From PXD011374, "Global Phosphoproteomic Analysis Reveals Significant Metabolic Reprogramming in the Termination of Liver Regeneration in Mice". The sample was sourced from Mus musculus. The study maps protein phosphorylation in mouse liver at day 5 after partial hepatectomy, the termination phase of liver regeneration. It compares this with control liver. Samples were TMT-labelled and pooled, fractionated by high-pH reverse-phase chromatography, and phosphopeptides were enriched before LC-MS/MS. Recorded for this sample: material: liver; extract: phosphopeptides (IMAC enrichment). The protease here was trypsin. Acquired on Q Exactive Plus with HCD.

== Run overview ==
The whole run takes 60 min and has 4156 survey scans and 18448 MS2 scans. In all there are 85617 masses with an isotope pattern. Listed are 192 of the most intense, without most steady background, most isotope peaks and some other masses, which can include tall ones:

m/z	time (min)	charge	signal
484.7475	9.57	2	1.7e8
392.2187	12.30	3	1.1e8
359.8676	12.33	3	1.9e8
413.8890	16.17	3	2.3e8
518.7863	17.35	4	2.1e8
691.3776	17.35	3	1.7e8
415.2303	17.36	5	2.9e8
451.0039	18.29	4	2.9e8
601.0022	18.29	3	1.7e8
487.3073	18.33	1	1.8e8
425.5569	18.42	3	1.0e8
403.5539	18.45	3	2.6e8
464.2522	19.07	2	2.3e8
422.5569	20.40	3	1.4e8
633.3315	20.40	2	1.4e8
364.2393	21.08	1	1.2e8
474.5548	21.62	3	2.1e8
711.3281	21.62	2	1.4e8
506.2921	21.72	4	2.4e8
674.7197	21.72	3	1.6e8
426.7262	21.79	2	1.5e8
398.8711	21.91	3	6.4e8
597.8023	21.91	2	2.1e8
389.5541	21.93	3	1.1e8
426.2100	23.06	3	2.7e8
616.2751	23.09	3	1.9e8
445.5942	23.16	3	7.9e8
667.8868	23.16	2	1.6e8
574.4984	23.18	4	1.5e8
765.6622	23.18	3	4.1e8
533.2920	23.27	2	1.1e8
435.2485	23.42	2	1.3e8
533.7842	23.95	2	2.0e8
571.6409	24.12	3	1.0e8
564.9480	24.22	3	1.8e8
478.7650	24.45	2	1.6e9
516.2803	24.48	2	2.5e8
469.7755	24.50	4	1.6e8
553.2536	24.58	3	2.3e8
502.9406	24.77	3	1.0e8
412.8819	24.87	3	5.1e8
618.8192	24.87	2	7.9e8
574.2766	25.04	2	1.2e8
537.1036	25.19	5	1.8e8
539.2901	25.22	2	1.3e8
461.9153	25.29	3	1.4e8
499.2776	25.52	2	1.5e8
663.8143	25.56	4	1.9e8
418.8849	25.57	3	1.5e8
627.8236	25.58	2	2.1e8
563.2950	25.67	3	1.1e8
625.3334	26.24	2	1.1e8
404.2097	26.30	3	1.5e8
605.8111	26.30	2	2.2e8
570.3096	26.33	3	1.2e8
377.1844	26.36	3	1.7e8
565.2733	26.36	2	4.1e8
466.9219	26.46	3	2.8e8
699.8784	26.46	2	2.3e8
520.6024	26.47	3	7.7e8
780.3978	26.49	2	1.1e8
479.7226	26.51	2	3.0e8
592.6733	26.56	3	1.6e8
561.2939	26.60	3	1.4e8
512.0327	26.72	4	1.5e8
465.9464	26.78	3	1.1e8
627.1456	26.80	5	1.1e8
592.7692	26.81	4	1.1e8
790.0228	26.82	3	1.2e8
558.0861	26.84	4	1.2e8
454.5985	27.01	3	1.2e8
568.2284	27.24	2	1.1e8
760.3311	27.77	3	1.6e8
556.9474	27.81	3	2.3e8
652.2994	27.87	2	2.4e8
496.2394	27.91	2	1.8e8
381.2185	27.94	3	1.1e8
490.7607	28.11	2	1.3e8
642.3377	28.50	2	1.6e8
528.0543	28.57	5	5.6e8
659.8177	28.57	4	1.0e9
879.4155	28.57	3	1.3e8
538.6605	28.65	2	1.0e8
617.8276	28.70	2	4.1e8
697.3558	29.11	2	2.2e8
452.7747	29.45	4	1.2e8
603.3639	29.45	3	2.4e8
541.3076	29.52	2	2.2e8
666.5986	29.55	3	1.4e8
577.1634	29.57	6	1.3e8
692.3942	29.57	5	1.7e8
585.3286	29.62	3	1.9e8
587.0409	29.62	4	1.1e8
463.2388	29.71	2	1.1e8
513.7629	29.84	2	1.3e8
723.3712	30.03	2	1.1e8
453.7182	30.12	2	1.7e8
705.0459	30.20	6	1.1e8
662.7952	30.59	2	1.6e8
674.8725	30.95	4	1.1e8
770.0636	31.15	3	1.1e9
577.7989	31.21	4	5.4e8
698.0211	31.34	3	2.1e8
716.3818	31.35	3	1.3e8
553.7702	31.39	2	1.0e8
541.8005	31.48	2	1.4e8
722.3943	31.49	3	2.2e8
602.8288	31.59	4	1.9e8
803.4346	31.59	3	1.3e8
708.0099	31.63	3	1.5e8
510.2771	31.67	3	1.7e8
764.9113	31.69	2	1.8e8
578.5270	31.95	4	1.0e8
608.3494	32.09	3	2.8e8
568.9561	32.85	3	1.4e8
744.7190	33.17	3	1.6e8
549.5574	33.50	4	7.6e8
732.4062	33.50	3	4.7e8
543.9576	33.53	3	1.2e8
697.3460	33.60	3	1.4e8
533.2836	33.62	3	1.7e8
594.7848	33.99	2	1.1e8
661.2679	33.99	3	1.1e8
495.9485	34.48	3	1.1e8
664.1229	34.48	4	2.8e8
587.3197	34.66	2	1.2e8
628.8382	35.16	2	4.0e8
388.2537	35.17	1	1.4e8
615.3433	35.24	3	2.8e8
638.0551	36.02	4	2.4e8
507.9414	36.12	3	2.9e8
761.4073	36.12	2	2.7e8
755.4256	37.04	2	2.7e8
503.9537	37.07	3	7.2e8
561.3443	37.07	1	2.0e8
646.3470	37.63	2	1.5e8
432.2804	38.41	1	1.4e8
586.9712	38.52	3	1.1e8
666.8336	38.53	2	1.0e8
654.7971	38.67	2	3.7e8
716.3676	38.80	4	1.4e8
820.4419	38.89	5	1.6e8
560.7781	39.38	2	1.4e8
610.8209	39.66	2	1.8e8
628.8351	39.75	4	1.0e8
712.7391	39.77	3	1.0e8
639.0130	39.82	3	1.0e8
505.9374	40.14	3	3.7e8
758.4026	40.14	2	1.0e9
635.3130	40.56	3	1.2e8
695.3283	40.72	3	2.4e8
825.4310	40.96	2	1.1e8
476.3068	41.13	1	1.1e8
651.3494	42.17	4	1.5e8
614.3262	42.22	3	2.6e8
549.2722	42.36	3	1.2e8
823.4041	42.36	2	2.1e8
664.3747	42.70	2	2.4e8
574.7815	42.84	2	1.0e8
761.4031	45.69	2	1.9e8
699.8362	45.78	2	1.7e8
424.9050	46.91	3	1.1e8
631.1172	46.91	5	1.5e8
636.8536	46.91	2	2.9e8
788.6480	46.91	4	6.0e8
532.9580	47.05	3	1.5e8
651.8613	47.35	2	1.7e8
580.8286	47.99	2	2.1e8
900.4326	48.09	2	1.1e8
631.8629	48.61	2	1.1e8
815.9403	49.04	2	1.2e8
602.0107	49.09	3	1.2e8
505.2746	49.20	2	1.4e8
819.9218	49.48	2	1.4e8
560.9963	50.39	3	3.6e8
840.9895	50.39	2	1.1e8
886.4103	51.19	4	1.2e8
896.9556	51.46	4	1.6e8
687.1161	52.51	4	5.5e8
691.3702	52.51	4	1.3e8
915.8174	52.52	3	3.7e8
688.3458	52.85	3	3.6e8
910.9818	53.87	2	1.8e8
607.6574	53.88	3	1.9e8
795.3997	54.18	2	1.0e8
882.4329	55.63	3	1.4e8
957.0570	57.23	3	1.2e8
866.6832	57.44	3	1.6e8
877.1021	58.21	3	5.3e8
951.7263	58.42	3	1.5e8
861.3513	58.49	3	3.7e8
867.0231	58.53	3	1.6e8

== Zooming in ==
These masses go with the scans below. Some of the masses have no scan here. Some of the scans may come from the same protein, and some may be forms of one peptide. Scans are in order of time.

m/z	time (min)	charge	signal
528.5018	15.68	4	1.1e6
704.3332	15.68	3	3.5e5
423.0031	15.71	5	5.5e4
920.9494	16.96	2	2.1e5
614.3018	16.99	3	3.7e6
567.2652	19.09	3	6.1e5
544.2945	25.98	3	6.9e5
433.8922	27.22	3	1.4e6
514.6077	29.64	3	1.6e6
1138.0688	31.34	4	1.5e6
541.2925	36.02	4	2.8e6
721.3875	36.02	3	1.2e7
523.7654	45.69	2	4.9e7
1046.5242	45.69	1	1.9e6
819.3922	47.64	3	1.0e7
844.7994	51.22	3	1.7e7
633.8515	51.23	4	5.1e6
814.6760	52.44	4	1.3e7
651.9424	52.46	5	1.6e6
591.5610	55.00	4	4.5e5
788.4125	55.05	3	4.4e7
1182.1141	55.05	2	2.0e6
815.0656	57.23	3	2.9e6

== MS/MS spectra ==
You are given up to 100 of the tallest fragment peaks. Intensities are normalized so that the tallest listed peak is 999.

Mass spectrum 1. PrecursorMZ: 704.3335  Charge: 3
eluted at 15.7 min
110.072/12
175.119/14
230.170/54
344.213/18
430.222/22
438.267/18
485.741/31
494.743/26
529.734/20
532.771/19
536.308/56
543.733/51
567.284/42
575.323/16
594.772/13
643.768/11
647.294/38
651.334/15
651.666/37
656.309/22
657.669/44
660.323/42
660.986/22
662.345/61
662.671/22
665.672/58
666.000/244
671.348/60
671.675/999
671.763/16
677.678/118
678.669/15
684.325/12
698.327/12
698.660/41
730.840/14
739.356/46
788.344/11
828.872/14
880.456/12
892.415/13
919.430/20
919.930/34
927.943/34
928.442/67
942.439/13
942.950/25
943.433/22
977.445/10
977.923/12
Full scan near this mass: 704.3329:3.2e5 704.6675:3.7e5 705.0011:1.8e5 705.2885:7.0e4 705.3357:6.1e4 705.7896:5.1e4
Top candidate: [+229.1629]-NHNRES[+79.9663]QREDC[+57.0215]K[+229.1629] (90%)
Source protein: Monocarboxylate transporter 12 (Slc16a12, Q8BGC3)
Annotation:
  671.675 precursor-H3PO4+++
  536.308 y(2)
  230.170 tag ion
  739.356 b(10)-H3PO4++
  567.284 y(7)-H3PO4++
  698.660 precursor-NH3+++
  532.771 y(6)++
  344.213 b(1)
  651.334 y(3)
  730.840 b(9)++
  698.327 precursor-H2O+++
  880.456 b(5)
  110.072 immonium H
  788.344 b(10)++

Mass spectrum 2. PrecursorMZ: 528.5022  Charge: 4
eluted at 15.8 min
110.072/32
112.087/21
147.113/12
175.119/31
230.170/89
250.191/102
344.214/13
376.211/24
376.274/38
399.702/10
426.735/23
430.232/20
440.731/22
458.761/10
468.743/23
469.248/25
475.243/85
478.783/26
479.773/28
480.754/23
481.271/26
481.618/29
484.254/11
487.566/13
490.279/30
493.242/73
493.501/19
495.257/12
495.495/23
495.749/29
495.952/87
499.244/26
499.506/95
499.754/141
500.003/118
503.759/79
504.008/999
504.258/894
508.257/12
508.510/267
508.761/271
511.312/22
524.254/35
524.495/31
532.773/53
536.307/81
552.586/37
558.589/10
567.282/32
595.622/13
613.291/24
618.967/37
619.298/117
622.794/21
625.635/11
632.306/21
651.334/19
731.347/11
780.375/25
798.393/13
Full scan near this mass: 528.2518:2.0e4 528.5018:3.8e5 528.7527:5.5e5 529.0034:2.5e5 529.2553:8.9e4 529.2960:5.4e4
Same neutral mass as scan 1, in a different charge state and at about the same time. Recurring here: scan 1's b(1), y(2), y(3) and y(6)++.
Top candidate: [+229.1629]-NHNRES[+79.9663]QREDC[+57.0215]K[+229.1629] (99%)
Source protein: Monocarboxylate transporter 12 (Slc16a12, Q8BGC3)
Annotation:
  504.008 precursor-H3PO4++++
  504.258 precursor-H3PO4++++ isotope
  230.170 tag ion
  475.243 b(6)-H3PO4++
  536.307 y(2)
  532.773 y(6)++
  376.274 y(1)
  567.282 y(7)-H3PO4++
  110.072 immonium H
  481.271 b(2)
  469.248 y(5)++ isotope
  780.375 y(4)
  376.211 b(4)++
  468.743 y(5)++
  440.731 b(5)++
  112.087 immonium R-NH3
  651.334 y(3)
  344.214 b(1)

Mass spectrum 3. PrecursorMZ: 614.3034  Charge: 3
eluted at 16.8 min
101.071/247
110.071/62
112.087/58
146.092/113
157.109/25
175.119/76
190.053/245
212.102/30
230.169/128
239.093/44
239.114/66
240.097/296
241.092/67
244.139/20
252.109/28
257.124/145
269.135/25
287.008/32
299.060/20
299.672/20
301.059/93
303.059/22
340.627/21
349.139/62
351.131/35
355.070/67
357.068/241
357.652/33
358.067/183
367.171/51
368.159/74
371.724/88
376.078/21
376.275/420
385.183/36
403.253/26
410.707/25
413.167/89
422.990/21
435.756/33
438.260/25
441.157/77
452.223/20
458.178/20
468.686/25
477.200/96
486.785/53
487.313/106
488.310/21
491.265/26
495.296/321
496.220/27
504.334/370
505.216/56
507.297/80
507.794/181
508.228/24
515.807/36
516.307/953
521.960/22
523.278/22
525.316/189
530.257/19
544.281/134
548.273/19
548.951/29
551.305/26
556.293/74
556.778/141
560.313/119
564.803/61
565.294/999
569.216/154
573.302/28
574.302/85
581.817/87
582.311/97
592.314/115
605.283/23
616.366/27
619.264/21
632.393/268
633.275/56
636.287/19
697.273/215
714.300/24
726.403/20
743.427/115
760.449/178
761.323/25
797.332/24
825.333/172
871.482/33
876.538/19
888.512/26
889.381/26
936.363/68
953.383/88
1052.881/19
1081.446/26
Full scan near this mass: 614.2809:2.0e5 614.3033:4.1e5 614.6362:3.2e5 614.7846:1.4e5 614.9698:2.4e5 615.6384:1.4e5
Top candidate: [+42.0106]-M[+15.9949]NHQQQQQQQQK[+229.1629] (99%)
Source protein: Ubiquitin carboxyl-terminal hydrolase 7 (Usp7, Q6A4J8)
Annotation:
  376.275 y(1)
  504.334 y(2)
  240.097 b(2)-CH4SO
  632.393 y(3)
  101.071 immonium Q
  190.053 b(1)
  697.273 b(5)
  760.449 y(4)
  825.333 b(6)
  569.216 b(4)
  230.169 tag ion
  743.427 y(4)-NH3
  487.313 y(2)-NH3
  477.200 b(7)++
  413.167 b(6)++
  953.383 b(7)
  441.157 b(3)
  936.363 b(7)-NH3
  349.139 b(5)++
  110.071 immonium H
  505.216 b(4)-CH4SO
  633.275 b(5)-CH4SO
  385.183 internal QQQ
  871.482 y(5)-NH3
  1081.446 b(8)
  888.512 y(5)
  468.686 b(7)-NH3++
  508.228 internal NHQQ
  797.332 a(6)
  340.627 b(5)-NH3++

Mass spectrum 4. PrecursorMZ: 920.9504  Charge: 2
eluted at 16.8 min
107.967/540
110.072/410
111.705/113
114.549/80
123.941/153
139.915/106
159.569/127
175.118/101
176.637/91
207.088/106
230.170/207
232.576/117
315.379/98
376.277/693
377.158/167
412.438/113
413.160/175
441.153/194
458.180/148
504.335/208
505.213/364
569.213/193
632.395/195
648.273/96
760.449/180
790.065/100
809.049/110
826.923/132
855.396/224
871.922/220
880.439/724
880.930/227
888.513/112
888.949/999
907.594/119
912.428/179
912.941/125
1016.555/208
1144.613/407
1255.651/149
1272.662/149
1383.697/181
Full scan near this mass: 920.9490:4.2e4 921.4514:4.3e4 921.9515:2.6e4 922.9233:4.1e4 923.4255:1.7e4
The same neutral mass as scan 3, in a different charge state and at about the same time. The peaks in common include that scan's b(3), b(4), y(1), y(2), y(3), y(4) and y(5).
Top candidate: [+42.0106]-M[+15.9949]NHQQQQQQQQK[+229.1629] (99%)
Source protein: Ubiquitin carboxyl-terminal hydrolase 7 (Usp7, Q6A4J8)
Annotation:
  888.949 precursor-CH4SO++
  376.277 y(1)
  110.072 immonium H
  1144.613 y(7)
  505.213 b(4)-CH4SO
  1016.555 y(6)
  504.335 y(2)
  230.170 tag ion
  632.395 y(3)
  441.153 b(3)
  569.213 b(4)
  1383.697 y(9)-NH3
  760.449 y(4)
  912.428 precursor-NH3++
  413.160 a(3)
  377.158 b(3)-CH4SO
  1255.651 y(8)-NH3
  1272.662 y(8)
  888.513 y(5)

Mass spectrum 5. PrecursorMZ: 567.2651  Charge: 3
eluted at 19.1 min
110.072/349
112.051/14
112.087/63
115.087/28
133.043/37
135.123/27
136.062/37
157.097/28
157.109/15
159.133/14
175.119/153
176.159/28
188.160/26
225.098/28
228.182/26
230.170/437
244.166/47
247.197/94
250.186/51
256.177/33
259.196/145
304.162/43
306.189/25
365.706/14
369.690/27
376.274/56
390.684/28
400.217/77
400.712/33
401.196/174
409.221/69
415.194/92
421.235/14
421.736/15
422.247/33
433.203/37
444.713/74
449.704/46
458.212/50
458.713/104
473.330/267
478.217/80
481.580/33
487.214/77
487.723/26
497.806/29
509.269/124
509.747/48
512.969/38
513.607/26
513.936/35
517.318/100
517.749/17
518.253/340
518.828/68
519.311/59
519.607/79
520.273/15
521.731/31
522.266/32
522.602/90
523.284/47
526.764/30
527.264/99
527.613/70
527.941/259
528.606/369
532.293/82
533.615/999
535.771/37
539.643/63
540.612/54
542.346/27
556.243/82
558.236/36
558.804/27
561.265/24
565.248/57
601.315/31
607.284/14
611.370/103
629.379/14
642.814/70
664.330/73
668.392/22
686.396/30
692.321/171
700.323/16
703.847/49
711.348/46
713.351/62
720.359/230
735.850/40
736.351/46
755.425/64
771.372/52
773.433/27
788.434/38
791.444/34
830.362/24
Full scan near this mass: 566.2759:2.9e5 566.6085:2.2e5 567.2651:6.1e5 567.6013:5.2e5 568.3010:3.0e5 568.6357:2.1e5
Top candidate: [+229.1629]-SSQC[+57.0215]HS[+79.9663]GSSPK[+229.1629] (45%); else [+229.1629]-SSQC[+57.0215]HSGSS[+79.9663]PK[+229.1629] (30%); else [+229.1629]-SSQC[+57.0215]HSGS[+79.9663]SPK[+229.1629] (20%)
Too few site-determining ions to place the modification firmly.
Source protein: NF-kappa-B-repressing factor (Nkrf, Q8BY02)
Annotation for the leading candidate:
  230.170 tag ion
  110.072 immonium H
  473.330 y(2)
  692.321 b(4)
  415.194 b(5)++
  532.293 b(3)
  478.217 b(7)-H3PO4++
  664.330 a(4)
  565.248 b(9)-H3PO4++
  376.274 y(1)
  449.704 b(6)-H3PO4++
  535.771 y(8)-H3PO4++
  133.043 immonium C(cam)
  521.731 b(8)-H3PO4++
  686.396 y(5)-H2O
  542.346 y(3)-H2O
  773.433 y(6)-H3PO4
  561.265 precursor-H2O+++
  629.379 y(4)-H2O

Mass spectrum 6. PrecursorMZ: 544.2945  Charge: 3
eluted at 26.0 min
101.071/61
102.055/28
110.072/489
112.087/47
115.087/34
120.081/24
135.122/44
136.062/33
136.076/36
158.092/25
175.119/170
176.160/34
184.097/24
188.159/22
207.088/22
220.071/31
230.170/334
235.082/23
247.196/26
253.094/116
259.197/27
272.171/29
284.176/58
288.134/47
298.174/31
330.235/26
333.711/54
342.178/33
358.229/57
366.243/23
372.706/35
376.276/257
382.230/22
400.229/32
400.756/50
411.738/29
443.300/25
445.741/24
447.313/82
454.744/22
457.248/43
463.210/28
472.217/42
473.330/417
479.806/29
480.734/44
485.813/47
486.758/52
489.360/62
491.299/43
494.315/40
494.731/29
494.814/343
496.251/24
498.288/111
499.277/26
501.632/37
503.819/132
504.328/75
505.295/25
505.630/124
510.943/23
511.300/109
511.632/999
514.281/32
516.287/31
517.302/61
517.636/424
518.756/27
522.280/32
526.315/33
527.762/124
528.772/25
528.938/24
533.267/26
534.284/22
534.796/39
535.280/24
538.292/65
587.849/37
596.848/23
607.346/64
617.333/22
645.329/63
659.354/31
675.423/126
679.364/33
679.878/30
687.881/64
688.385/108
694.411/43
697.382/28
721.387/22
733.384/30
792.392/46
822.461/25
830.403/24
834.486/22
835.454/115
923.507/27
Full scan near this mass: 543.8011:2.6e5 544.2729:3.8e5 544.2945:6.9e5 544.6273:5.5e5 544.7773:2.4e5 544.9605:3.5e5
Top candidate: [+229.1629]-QAS[+79.9663]PVQTHPK[+229.1629] (99%)
Source protein: Caspase recruitment domain family, member 6 (Card6, E9PWH2)
Annotation:
  511.632 precursor-H3PO4+++
  110.072 immonium H
  473.330 y(2)
  230.170 tag ion
  376.276 y(1)
  498.288 b(3)-H3PO4
  538.292 precursor-H2O+++
  101.071 immonium Q
  358.229 b(1)
  792.392 b(5)
  694.411 b(5)-H3PO4
  411.738 y(5)-NH3++
  923.507 b(7)-H3PO4
  330.235 a(1)
  822.461 b(6)-H3PO4

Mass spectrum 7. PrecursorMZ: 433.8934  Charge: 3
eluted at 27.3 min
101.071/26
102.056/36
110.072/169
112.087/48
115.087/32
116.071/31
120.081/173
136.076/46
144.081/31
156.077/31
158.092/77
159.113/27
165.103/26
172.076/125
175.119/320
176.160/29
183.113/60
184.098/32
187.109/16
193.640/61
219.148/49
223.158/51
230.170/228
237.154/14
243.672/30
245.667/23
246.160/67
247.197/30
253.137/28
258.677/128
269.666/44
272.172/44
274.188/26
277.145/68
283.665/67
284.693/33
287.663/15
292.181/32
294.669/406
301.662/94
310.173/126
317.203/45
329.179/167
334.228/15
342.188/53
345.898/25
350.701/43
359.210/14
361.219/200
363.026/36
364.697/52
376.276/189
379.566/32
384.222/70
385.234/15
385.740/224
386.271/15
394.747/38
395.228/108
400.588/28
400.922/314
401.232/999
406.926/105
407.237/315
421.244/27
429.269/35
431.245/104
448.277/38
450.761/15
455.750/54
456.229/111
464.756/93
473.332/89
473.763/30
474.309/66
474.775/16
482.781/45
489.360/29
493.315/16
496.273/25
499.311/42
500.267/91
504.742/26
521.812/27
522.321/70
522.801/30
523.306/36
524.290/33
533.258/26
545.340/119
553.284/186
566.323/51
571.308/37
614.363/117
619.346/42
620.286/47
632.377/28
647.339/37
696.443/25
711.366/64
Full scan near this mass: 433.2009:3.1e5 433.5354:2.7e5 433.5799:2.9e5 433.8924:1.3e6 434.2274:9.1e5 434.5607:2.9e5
Top candidate: [+229.1629]-RSDS[+79.9663]AISVR (99%)
Source protein: E3 ubiquitin-protein ligase TRAF7 (Traf7, Q922B6)
Annotation:
  401.232 precursor-H3PO4+++
  294.669 b(3)++
  175.119 y(1)
  230.170 tag ion
  361.219 y(3)
  329.179 b(4)-H3PO4++
  545.340 y(5)
  614.363 y(6)-H3PO4
  464.756 b(7)-H3PO4++
  158.092 y(1)-NH3
  474.309 y(4)
  193.640 b(1)++
  364.697 b(5)-H3PO4++
  112.087 immonium R-NH3
  571.308 b(3)-NH3
  421.244 b(6)-H3PO4++
  504.742 b(7)-H2O++
  274.188 y(2)
  386.271 b(1)
  237.154 b(2)++

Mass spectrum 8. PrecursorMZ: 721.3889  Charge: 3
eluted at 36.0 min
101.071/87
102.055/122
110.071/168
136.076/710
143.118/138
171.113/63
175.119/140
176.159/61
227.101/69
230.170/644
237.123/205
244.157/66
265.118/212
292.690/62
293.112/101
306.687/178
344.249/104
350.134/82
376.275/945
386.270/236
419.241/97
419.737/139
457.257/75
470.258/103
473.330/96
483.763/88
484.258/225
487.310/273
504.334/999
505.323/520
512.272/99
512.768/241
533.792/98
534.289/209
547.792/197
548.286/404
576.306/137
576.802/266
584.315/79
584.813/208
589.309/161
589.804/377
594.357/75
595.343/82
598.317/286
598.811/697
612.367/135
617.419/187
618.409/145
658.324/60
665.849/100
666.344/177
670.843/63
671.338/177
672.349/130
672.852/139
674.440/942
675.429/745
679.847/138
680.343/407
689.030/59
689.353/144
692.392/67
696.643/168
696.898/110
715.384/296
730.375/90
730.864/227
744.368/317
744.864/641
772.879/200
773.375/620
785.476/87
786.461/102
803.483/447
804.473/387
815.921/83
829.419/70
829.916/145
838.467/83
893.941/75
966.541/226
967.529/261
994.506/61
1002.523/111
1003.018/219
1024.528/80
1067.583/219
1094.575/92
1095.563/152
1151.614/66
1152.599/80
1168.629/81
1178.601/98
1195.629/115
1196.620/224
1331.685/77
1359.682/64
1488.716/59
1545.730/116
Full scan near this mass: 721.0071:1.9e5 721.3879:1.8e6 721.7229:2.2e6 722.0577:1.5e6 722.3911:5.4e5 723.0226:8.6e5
Top candidate: [+229.1629]-RPQ[+0.9840]PEEGATYEGIQK[+229.1629] (95%)
Source protein: Cytosolic 10-formyltetrahydrofolate dehydrogenase (Aldh1l1, Q8R0Y6)
Annotation:
  504.334 y(2)
  376.275 y(1)
  674.440 y(4)
  136.076 immonium Y
  598.811 b(9)++
  230.170 tag ion
  744.864 b(11)++
  773.375 b(12)++
  803.483 y(5)
  680.343 b(10)++
  548.286 b(8)++
  589.804 b(9)-H2O++
  715.384 precursor-H2O+++
  487.310 y(2)-NH3
  512.768 b(7)++
  386.270 b(1)
  966.541 y(6)
  484.258 b(6)++
  1196.620 b(9)
  1067.583 y(7)
  265.118 internal TY
  237.123 internal TY-CO
  617.419 y(3)
  306.687 b(3)++
  671.338 b(10)-H2O++
  1095.563 b(8)
  829.916 b(13)++
  419.737 b(5)++
  143.118 internal GI-CO
  612.367 b(3)
  102.055 immonium E
  1545.730 b(12)
  786.461 y(5)-NH3
  293.112 internal YE
  1178.601 b(9)-H2O
  101.071 immonium Q
  785.476 y(5)-H2O
  838.467 b(5)
  350.134 internal YEG
  595.343 b(3)-NH3
  1024.528 b(7)
  1331.685 a(10)
  594.357 b(3)-H2O
  893.941 b(14)++
  227.101 internal PQ[+0.9840]
  692.392 b(4)-NH3
  244.157 y(2)-NH3++
  1359.682 b(10)
  171.113 internal GI
  1488.716 b(11)

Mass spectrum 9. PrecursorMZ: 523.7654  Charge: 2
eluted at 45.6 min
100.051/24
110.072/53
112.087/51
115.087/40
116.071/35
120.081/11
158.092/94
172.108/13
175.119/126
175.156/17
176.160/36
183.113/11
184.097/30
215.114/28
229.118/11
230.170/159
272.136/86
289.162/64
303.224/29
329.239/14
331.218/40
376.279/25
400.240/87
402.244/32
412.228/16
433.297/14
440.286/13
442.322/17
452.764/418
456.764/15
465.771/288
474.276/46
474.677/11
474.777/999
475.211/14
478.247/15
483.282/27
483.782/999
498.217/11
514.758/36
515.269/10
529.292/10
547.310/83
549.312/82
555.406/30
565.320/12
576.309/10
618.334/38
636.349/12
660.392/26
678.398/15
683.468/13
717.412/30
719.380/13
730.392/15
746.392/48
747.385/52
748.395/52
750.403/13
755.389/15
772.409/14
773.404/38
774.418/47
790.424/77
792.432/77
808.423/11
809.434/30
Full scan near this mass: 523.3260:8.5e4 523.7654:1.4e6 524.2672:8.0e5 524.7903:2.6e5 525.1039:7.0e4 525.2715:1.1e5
Top candidate: [+229.1629]-TS[+79.9663]FLGGR (90%); else [+229.1629]-T[+79.9663]SFLGGR (5%)
Too few site-determining ions to place the modification firmly.
Source protein: Protein ABHD15 (Abhd15, Q5F2F2)
Annotation for the leading candidate:
  474.777 precursor-H3PO4++
  230.170 tag ion
  175.119 y(1)
  158.092 y(1)-NH3
  400.240 b(2)-H3PO4
  272.136 y(3)-NH3
  547.310 b(3)-H3PO4
  549.312 y(5)
  289.162 y(3)
  112.087 immonium R-NH3
  331.218 b(1)
  618.334 y(6)-H3PO4
  514.758 precursor-H2O++
  402.244 y(4)
  717.412 b(5)-H3PO4
  303.224 a(1)
  215.114 y(2)-NH3
  660.392 b(4)-H3PO4
  498.217 b(2)
  120.081 immonium F

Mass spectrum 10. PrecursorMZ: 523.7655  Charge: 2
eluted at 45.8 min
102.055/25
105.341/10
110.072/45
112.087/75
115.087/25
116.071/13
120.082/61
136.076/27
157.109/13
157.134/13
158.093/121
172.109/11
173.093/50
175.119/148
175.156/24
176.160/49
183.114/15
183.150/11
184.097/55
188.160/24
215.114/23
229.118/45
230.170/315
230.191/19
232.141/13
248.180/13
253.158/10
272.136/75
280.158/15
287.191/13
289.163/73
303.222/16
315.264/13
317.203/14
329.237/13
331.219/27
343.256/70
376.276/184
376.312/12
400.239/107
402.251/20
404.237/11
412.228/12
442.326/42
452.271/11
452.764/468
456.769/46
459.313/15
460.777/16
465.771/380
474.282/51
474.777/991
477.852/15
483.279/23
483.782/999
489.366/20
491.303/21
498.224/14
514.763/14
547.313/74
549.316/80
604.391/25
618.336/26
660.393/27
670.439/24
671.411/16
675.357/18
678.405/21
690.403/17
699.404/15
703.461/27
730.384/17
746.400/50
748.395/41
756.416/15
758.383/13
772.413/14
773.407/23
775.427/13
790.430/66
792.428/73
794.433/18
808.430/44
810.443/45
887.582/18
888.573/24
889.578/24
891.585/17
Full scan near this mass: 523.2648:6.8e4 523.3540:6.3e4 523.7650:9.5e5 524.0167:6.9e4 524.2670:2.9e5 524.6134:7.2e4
The same precursor as scan 9 and at about the same time. The peaks in common include that scan's b(1), b(2), y(1), y(3), y(4) and y(5).
Top candidate: [+229.1629]-TS[+79.9663]FLGGR (99%)
Source protein: Protein ABHD15 (Abhd15, Q5F2F2)
Annotation:
  474.777 precursor-H3PO4++
  230.170 tag ion
  175.119 y(1)
  158.093 y(1)-NH3
  400.239 b(2)-H3PO4
  549.316 y(5)
  112.087 immonium R-NH3
  272.136 y(3)-NH3
  547.313 b(3)-H3PO4
  289.163 y(3)
  120.082 immonium F
  660.393 b(4)-H3PO4
  331.219 b(1)
  618.336 y(6)-H3PO4
  215.114 y(2)-NH3
  402.251 y(4)
  303.222 a(1)
  514.763 precursor-H2O++
  498.224 b(2)
  232.141 y(2)
  157.109 y(1)-H2O
  758.383 b(4)

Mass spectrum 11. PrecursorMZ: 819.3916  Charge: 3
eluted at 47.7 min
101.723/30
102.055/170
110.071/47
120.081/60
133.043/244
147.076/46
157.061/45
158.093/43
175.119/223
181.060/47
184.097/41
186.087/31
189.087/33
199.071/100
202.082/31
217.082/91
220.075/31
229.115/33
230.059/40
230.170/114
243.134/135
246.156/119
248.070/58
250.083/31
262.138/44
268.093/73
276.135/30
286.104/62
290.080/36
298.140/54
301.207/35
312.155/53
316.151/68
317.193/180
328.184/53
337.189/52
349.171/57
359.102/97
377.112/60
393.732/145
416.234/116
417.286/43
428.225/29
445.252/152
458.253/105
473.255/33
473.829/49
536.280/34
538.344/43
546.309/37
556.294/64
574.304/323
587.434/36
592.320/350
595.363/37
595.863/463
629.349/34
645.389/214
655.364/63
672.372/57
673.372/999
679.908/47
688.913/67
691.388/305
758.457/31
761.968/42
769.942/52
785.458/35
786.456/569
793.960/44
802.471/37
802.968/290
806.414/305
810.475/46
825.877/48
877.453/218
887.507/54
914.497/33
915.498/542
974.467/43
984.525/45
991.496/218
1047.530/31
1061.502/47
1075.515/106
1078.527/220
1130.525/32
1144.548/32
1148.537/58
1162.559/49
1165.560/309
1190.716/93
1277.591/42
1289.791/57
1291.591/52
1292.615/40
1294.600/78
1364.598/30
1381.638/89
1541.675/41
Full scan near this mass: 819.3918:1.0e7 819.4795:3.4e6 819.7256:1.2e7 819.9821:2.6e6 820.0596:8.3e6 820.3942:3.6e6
Top candidate: [+229.1629]-ADGTVLEC[+57.0215]SESSNADVFQAAR (99%)
Source protein: L-gulonolactone oxidase (Gulo, P58710)
Annotation:
  673.372 b(5)
  786.456 b(6)
  915.498 b(7)
  592.320 y(5)
  574.304 b(4)
  1165.560 y(11)
  806.414 y(7)
  691.388 y(6)
  133.043 immonium C(cam)
  175.119 y(1)
  1078.527 y(10)
  877.453 y(8)
  991.496 y(9)
  317.193 y(3)
  102.055 immonium E
  445.252 y(4)
  243.134 internal LE
  246.156 y(2)
  416.234 b(2)
  230.170 tag ion
  199.071 internal SE-H2O
  359.102 internal EC[+57.0215]S-H2O
  217.082 internal SE
  1381.638 y(13)
  1294.600 y(12)
  556.294 b(4)-H2O
  655.364 b(5)-H2O
  377.112 internal EC[+57.0215]S
  120.081 immonium F
  248.070 internal C[+57.0215]S
  1148.537 y(11)-NH3
  887.507 a(7)
  1162.559 b(9)
  1061.502 y(10)-NH3
  974.467 y(9)-NH3
  158.093 y(1)-NH3
  1541.675 y(14)
  230.059 internal C[+57.0215]S-H2O
  546.309 a(4)
  290.080 internal EC[+57.0215]
  301.207 b(1)
  473.255 b(3)
  189.087 internal SE-CO
  1144.548 b(9)-H2O
  758.457 a(6)
  202.082 internal SN
  220.075 internal C[+57.0215]S-CO
  186.087 internal NA
  276.135 internal FQ
  1364.598 y(13)-NH3
  428.225 y(4)-NH3

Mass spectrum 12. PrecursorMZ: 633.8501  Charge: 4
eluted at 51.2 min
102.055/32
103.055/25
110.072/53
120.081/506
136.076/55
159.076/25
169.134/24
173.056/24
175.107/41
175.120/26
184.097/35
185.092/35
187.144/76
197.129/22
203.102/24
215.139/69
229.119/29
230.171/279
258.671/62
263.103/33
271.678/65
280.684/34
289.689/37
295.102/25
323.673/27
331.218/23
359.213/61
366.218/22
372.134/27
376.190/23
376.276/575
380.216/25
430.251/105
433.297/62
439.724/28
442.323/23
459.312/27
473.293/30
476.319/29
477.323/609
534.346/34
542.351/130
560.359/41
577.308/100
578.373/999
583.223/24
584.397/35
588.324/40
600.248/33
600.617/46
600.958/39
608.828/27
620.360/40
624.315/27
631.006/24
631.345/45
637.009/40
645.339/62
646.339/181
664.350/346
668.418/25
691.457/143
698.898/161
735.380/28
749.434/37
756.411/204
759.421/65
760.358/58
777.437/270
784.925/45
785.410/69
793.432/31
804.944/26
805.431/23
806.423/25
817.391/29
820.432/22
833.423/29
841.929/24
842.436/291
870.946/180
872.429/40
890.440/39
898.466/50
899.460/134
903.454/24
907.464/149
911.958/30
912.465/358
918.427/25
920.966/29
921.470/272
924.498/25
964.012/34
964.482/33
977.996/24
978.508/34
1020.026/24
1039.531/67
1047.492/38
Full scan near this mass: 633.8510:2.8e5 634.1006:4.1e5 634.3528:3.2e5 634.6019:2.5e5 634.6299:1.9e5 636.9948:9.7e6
Top candidate: [+229.1629]-EAFSLFDK[+229.1629]DGDGTITTK[+229.1629] (99%)
Source protein: Calmodulin-1 (Calm1, P0DP26)
Annotation:
  578.373 y(3)
  477.323 y(2)
  376.276 y(1)
  120.081 immonium F
  912.465 b(13)-H2O++
  664.350 b(4)
  842.436 b(11)++
  230.171 tag ion
  921.470 b(13)++
  777.437 b(5)
  756.411 b(9)++
  646.339 b(4)-H2O
  870.946 b(12)++
  698.898 b(8)++
  691.457 y(4)
  430.251 b(2)
  187.144 internal TI-CO
  215.139 internal TI
  1039.531 b(7)
  759.421 b(5)-H2O
  645.339 internal DK[+229.1629]DG
  359.213 b(1)
  784.925 b(10)++
  175.107 internal TT-CO
  560.359 y(3)-H2O
  620.360 internal FDK[+229.1629]
  289.689 y(3)++
  749.434 a(5)
  185.092 internal TT-H2O
  280.684 y(3)-H2O++
  263.103 internal FD
  102.055 immonium E
  473.293 internal DK[+229.1629]
  833.423 b(11)-H2O++
  459.312 y(2)-H2O
  804.944 y(11)++
  159.076 internal GT
  924.498 b(6)
  173.056 internal DG
  203.102 internal TT
  1020.026 b(15)-NH3++
  331.218 a(1)
  197.129 internal TI-H2O

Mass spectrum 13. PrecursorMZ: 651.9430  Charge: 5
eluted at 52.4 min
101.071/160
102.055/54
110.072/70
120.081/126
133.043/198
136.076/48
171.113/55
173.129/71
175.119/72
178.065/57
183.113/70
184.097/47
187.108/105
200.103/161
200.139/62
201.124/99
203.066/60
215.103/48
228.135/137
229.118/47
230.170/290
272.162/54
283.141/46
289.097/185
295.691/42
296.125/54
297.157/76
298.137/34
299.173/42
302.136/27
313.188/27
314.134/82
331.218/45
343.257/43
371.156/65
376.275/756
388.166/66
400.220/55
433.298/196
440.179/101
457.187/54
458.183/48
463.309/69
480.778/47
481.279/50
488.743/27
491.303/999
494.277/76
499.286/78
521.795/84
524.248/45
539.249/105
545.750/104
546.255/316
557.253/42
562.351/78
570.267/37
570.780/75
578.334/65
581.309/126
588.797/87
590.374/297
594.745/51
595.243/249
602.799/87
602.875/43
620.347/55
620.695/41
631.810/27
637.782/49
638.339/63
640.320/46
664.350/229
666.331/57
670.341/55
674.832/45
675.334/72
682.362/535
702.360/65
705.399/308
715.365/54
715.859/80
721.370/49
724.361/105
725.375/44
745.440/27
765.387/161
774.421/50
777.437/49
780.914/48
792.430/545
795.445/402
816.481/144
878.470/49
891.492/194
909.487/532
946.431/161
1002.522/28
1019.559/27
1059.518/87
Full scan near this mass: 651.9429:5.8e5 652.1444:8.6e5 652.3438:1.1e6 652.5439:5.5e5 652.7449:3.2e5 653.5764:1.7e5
Top candidate: [+229.1629]-TYSTINPTDGSVIC[+57.0215]QVSLAQVSDVDK[+229.1629] (99%)
Source protein: Cytosolic 10-formyltetrahydrofolate dehydrogenase (Aldh1l1, Q8R0Y6)
Annotation:
  491.303 y(2)
  376.275 y(1)
  792.430 y(5)
  682.362 b(4)
  909.487 b(6)
  795.445 b(5)
  705.399 y(4)
  590.374 y(3)
  230.170 tag ion
  664.350 b(4)-H2O
  133.043 immonium C(cam)
  891.492 y(6)
  289.097 internal C[+57.0215]Q
  200.103 internal AQ
  101.071 immonium Q
  228.135 internal IN
  581.309 b(3)
  187.108 internal SV
  201.124 internal SL
  314.134 internal PTD
  494.277 b(2)
  173.129 internal SL-CO
  183.113 internal SL-H2O
  388.166 internal C[+57.0215]QV
  371.156 internal PTDG
  200.139 internal IN-CO
  203.066 internal SD
  400.220 internal SLAQ
  296.125 internal PTD-H2O
  272.162 internal SLA
  774.421 y(5)-H2O
  777.437 b(5)-H2O
  136.076 immonium Y
  215.103 internal DV
  331.218 b(1)
  299.173 internal AQV
  557.253 internal PTDGSV
  295.691 y(3)++
  1002.522 y(7)-NH3
  302.136 internal VSD
  313.188 internal LAQ
  1019.559 y(7)

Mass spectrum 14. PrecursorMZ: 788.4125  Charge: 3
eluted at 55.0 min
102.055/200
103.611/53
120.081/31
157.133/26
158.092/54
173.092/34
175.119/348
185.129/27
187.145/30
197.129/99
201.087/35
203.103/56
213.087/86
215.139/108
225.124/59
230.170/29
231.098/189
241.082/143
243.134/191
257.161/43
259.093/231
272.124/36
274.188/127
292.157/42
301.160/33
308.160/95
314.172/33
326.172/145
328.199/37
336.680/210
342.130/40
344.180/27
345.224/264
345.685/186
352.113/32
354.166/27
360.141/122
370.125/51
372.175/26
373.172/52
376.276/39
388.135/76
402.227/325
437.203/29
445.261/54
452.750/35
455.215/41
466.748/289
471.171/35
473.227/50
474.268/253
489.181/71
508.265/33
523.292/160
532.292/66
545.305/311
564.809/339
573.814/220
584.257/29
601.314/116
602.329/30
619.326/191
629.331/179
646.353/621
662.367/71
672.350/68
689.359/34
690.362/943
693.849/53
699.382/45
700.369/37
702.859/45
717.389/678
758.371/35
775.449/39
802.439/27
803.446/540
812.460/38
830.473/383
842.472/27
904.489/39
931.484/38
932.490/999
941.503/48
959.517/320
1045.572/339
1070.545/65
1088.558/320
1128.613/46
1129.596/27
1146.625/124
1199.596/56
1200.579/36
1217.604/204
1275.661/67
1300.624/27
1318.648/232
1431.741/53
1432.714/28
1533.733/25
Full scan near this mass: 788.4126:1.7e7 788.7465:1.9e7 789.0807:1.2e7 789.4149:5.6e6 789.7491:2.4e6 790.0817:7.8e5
Top candidate: [+229.1629]-GSASSALELTEEELATAEAVR (99%)
Source protein: Cytosolic 10-formyltetrahydrofolate dehydrogenase (Aldh1l1, Q8R0Y6)
Annotation:
  932.490 b(8)
  690.362 b(6)
  717.389 y(7)
  646.353 y(6)
  803.446 b(7)
  830.473 y(8)
  175.119 y(1)
  1045.572 b(9)
  959.517 y(9)
  1088.558 y(10)
  545.305 y(5)
  345.224 y(3)
  474.268 y(4)
  1318.648 y(12)
  259.093 internal EE
  1217.604 y(11)
  102.055 immonium E
  243.134 internal LE
  619.326 b(5)
  231.098 internal TE
  629.331 y(6)-NH3
  326.172 internal ELT-H2O
  241.082 internal EE-H2O
  274.188 y(2)
  1146.625 b(10)
  360.141 internal TEE
  601.314 b(5)-H2O
  215.139 internal LT
  197.129 internal LT-H2O
  213.087 internal TE-H2O
  388.135 internal EEE
  489.181 internal TEEE
  662.367 a(6)
  672.350 b(6)-H2O
  1275.661 b(11)
  532.292 b(4)
  1070.545 y(10)-H2O
  225.124 internal LE-H2O
  203.103 internal TE-CO
  1199.596 y(11)-H2O
  158.092 y(1)-NH3
  445.261 b(3)
  1431.741 y(13)
  373.172 internal ATAE
  370.125 internal EEE-H2O
  473.227 internal ELTE
  941.503 y(9)-H2O
  1128.613 b(10)-H2O
  699.382 y(7)-H2O
  257.161 y(2)-NH3
  342.130 internal TEE-H2O
  775.449 a(7)
  904.489 a(8)
  812.460 y(8)-H2O
  328.199 y(3)-NH3
  700.369 y(7)-NH3
  272.124 internal AEA
  1200.579 y(11)-NH3
  201.087 internal AE
  173.092 internal AT
  314.172 internal ALE
  187.145 internal LT-CO
  230.170 tag ion
  185.129 internal AL
  354.166 internal EEL-H2O
  344.180 internal ELT
  157.133 internal AL-CO
  372.175 internal EEL

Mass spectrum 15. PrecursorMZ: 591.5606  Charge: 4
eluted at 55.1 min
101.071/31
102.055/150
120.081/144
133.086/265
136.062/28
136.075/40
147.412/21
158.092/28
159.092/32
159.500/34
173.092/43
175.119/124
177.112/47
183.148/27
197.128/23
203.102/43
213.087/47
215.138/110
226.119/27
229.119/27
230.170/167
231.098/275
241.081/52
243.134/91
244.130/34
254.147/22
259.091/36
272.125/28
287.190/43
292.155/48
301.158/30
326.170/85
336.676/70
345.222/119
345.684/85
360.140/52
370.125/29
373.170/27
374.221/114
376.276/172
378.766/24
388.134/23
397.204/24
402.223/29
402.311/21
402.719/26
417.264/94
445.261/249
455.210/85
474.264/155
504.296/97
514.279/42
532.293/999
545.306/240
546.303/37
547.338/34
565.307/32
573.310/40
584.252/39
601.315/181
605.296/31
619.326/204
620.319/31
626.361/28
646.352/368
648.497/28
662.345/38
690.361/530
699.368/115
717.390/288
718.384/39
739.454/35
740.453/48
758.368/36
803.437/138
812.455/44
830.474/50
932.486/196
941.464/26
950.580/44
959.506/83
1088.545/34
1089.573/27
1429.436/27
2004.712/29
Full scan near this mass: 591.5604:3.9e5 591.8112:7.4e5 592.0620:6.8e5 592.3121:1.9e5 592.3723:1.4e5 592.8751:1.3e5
The same neutral mass as scan 14, at another charge and at about the same time. Shared peaks include that scan's y(3), y(4), y(5), y(6), y(7), y(8), y(9) and y(10).
Top candidate: [+229.1629]-GSASSALELTEEELATAEAVR (99%)
Source protein: Cytosolic 10-formyltetrahydrofolate dehydrogenase (Aldh1l1, Q8R0Y6)
Annotation:
  532.293 b(4)
  690.361 b(6)
  646.352 y(6)
  717.390 y(7)
  231.098 internal TE
  445.261 b(3)
  545.306 y(5)
  619.326 b(5)
  932.486 b(8)
  601.315 b(5)-H2O
  230.170 tag ion
  474.264 y(4)
  102.055 immonium E
  803.437 b(7)
  175.119 y(1)
  345.222 y(3)
  699.368 y(7)-H2O
  374.221 b(2)
  215.138 internal LT
  504.296 a(4)
  417.264 a(3)
  243.134 internal LE
  959.506 y(9)
  360.140 internal TEE
  241.081 internal EE-H2O
  830.474 y(8)
  213.087 internal TE-H2O
  812.455 y(8)-H2O
  203.102 internal TE-CO
  287.190 b(1)
  173.092 internal AT
  514.279 b(4)-H2O
  259.091 internal EE
  244.130 internal ATA
  1088.545 y(10)
  370.125 internal EEE-H2O
  158.092 y(1)-NH3
  272.125 internal AEA
  226.119 internal ATA-H2O
  373.170 internal ATAE
  197.128 internal LT-H2O
  388.134 internal EEE

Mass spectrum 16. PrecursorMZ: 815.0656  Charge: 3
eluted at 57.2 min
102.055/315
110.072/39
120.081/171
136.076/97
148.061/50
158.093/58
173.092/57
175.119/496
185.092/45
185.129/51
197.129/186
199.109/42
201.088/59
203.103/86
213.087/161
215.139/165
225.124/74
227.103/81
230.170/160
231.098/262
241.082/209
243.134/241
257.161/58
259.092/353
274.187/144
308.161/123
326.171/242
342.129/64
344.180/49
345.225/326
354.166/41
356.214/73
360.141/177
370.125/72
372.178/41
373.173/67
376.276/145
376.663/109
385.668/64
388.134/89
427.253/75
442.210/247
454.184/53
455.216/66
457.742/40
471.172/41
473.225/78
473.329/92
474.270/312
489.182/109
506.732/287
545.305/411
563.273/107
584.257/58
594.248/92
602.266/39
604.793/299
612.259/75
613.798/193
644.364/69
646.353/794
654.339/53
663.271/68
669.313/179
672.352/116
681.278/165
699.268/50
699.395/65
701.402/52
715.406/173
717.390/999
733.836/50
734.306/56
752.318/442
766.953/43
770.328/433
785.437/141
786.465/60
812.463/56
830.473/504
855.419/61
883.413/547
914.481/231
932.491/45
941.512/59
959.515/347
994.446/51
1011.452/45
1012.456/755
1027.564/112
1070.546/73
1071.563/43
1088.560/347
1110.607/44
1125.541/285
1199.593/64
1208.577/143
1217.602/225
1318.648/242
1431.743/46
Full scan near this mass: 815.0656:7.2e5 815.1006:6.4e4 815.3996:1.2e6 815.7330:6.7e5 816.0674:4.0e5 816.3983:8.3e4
Compared with scan 14, this peptide measures about 79.96 Da heavier. Shared peaks include that scan's y(6), y(7), y(8), y(9), y(10), y(11), y(12) and y(13). Shifted by that mass: scan 14's b(4) to 612.259, b(6) to 770.328, b(7) to 883.413, b(8) to 1012.456, b(9) to 1125.541.
Top candidate: [+229.1629]-GS[+79.9663]ASSALELTEEELATAEAVR (98%)
Source protein: Cytosolic 10-formyltetrahydrofolate dehydrogenase (Aldh1l1, Q8R0Y6)
Annotation:
  717.390 y(7)
  646.353 y(6)
  1012.456 b(8)
  883.413 b(7)
  830.473 y(8)
  175.119 y(1)
  752.318 b(6)-H2O
  770.328 b(6)
  545.305 y(5)
  259.092 internal EE
  959.515 y(9)
  1088.560 y(10)
  345.225 y(3)
  102.055 immonium E
  474.270 y(4)
  1125.541 b(9)
  231.098 internal TE
  1318.648 y(12)
  326.171 internal ELT-H2O
  243.134 internal LE
  914.481 b(8)-H3PO4
  1217.602 y(11)
  241.082 internal EE-H2O
  197.129 internal LT-H2O
  360.141 internal TEE
  215.139 internal LT
  681.278 b(5)-H2O
  213.087 internal TE-H2O
  230.170 tag ion
  274.187 y(2)
  1208.577 b(10)-H2O
  785.437 b(7)-H3PO4
  672.352 b(6)-H3PO4
  1027.564 b(9)-H3PO4
  489.182 internal TEEE
  594.248 b(4)-H2O
  388.134 internal EEE
  203.103 internal TE-CO
  473.225 internal ELTE
  612.259 b(4)
  427.253 b(3)-H3PO4
  225.124 internal LE-H2O
  356.214 b(2)-H3PO4
  1070.546 y(10)-H2O
  370.125 internal EEE-H2O
  373.173 internal ATAE
  1199.593 y(11)-H2O
  342.129 internal TEE-H2O
  855.419 a(7)
  201.088 internal AE
  941.512 y(9)-H2O
  158.093 y(1)-NH3
  257.161 y(2)-NH3
  173.092 internal AT
  812.463 y(8)-H2O
  994.446 b(8)-H2O
  185.129 internal AL
  344.180 internal ELT
  1431.743 y(13)
  354.166 internal EEL-H2O
  372.178 internal EEL

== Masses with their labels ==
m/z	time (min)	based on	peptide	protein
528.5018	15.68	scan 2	[+229.1629]-NHNRES[+79.9663]QREDC[+57.0215]K[+229.1629]	Slc16a12
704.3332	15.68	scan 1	[+229.1629]-NHNRES[+79.9663]QREDC[+57.0215]K[+229.1629]	Slc16a12
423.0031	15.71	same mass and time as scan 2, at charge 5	[+229.1629]-NHNRES[+79.9663]QREDC[+57.0215]K[+229.1629]	Slc16a12
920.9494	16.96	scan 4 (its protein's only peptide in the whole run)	[+42.0106]-M[+15.9949]NHQQQQQQQQK[+229.1629]	Usp7 (rests on one peptide)
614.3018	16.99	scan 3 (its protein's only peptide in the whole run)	[+42.0106]-M[+15.9949]NHQQQQQQQQK[+229.1629]	Usp7 (rests on one peptide)
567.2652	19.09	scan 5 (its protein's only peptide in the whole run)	[+229.1629]-SSQC[+57.0215]HS[+79.9663]GSSPK[+229.1629] (site uncertain)	Nkrf (rests on one peptide)
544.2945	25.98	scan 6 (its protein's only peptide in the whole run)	[+229.1629]-QAS[+79.9663]PVQTHPK[+229.1629]	Card6 (rests on one peptide)
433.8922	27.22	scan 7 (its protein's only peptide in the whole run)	[+229.1629]-RSDS[+79.9663]AISVR	Traf7 (rests on one peptide)
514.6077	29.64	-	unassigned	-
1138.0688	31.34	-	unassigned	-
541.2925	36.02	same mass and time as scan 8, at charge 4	[+229.1629]-RPQ[+0.9840]PEEGATYEGIQK[+229.1629]	Aldh1l1
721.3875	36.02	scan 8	[+229.1629]-RPQ[+0.9840]PEEGATYEGIQK[+229.1629]	Aldh1l1
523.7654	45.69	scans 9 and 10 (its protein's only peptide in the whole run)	[+229.1629]-TS[+79.9663]FLGGR	Abhd15 (rests on one peptide)
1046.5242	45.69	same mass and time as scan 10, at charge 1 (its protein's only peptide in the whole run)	[+229.1629]-TS[+79.9663]FLGGR	Abhd15 (rests on one peptide)
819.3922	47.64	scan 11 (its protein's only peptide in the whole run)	[+229.1629]-ADGTVLEC[+57.0215]SESSNADVFQAAR	Gulo (rests on one peptide)
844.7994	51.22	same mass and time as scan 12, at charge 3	[+229.1629]-EAFSLFDK[+229.1629]DGDGTITTK[+229.1629]	Calm1
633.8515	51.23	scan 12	[+229.1629]-EAFSLFDK[+229.1629]DGDGTITTK[+229.1629]	Calm1
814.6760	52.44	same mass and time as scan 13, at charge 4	[+229.1629]-TYSTINPTDGSVIC[+57.0215]QVSLAQVSDVDK[+229.1629]	Aldh1l1
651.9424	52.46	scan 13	[+229.1629]-TYSTINPTDGSVIC[+57.0215]QVSLAQVSDVDK[+229.1629]	Aldh1l1
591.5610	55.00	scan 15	[+229.1629]-GSASSALELTEEELATAEAVR	Aldh1l1
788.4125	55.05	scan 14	[+229.1629]-GSASSALELTEEELATAEAVR	Aldh1l1
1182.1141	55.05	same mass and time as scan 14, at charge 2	[+229.1629]-GSASSALELTEEELATAEAVR	Aldh1l1
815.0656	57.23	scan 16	[+229.1629]-GS[+79.9663]ASSALELTEEELATAEAVR	Aldh1l1

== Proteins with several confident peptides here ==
- Scans 8, 13, 14, 15 and 16: 3 peptides of Cytosolic 10-formyltetrahydrofolate dehydrogenase (Aldh1l1, Q8R0Y6). These scans cover residues 191-205, 308-328 and 438-463 of its 902 residues.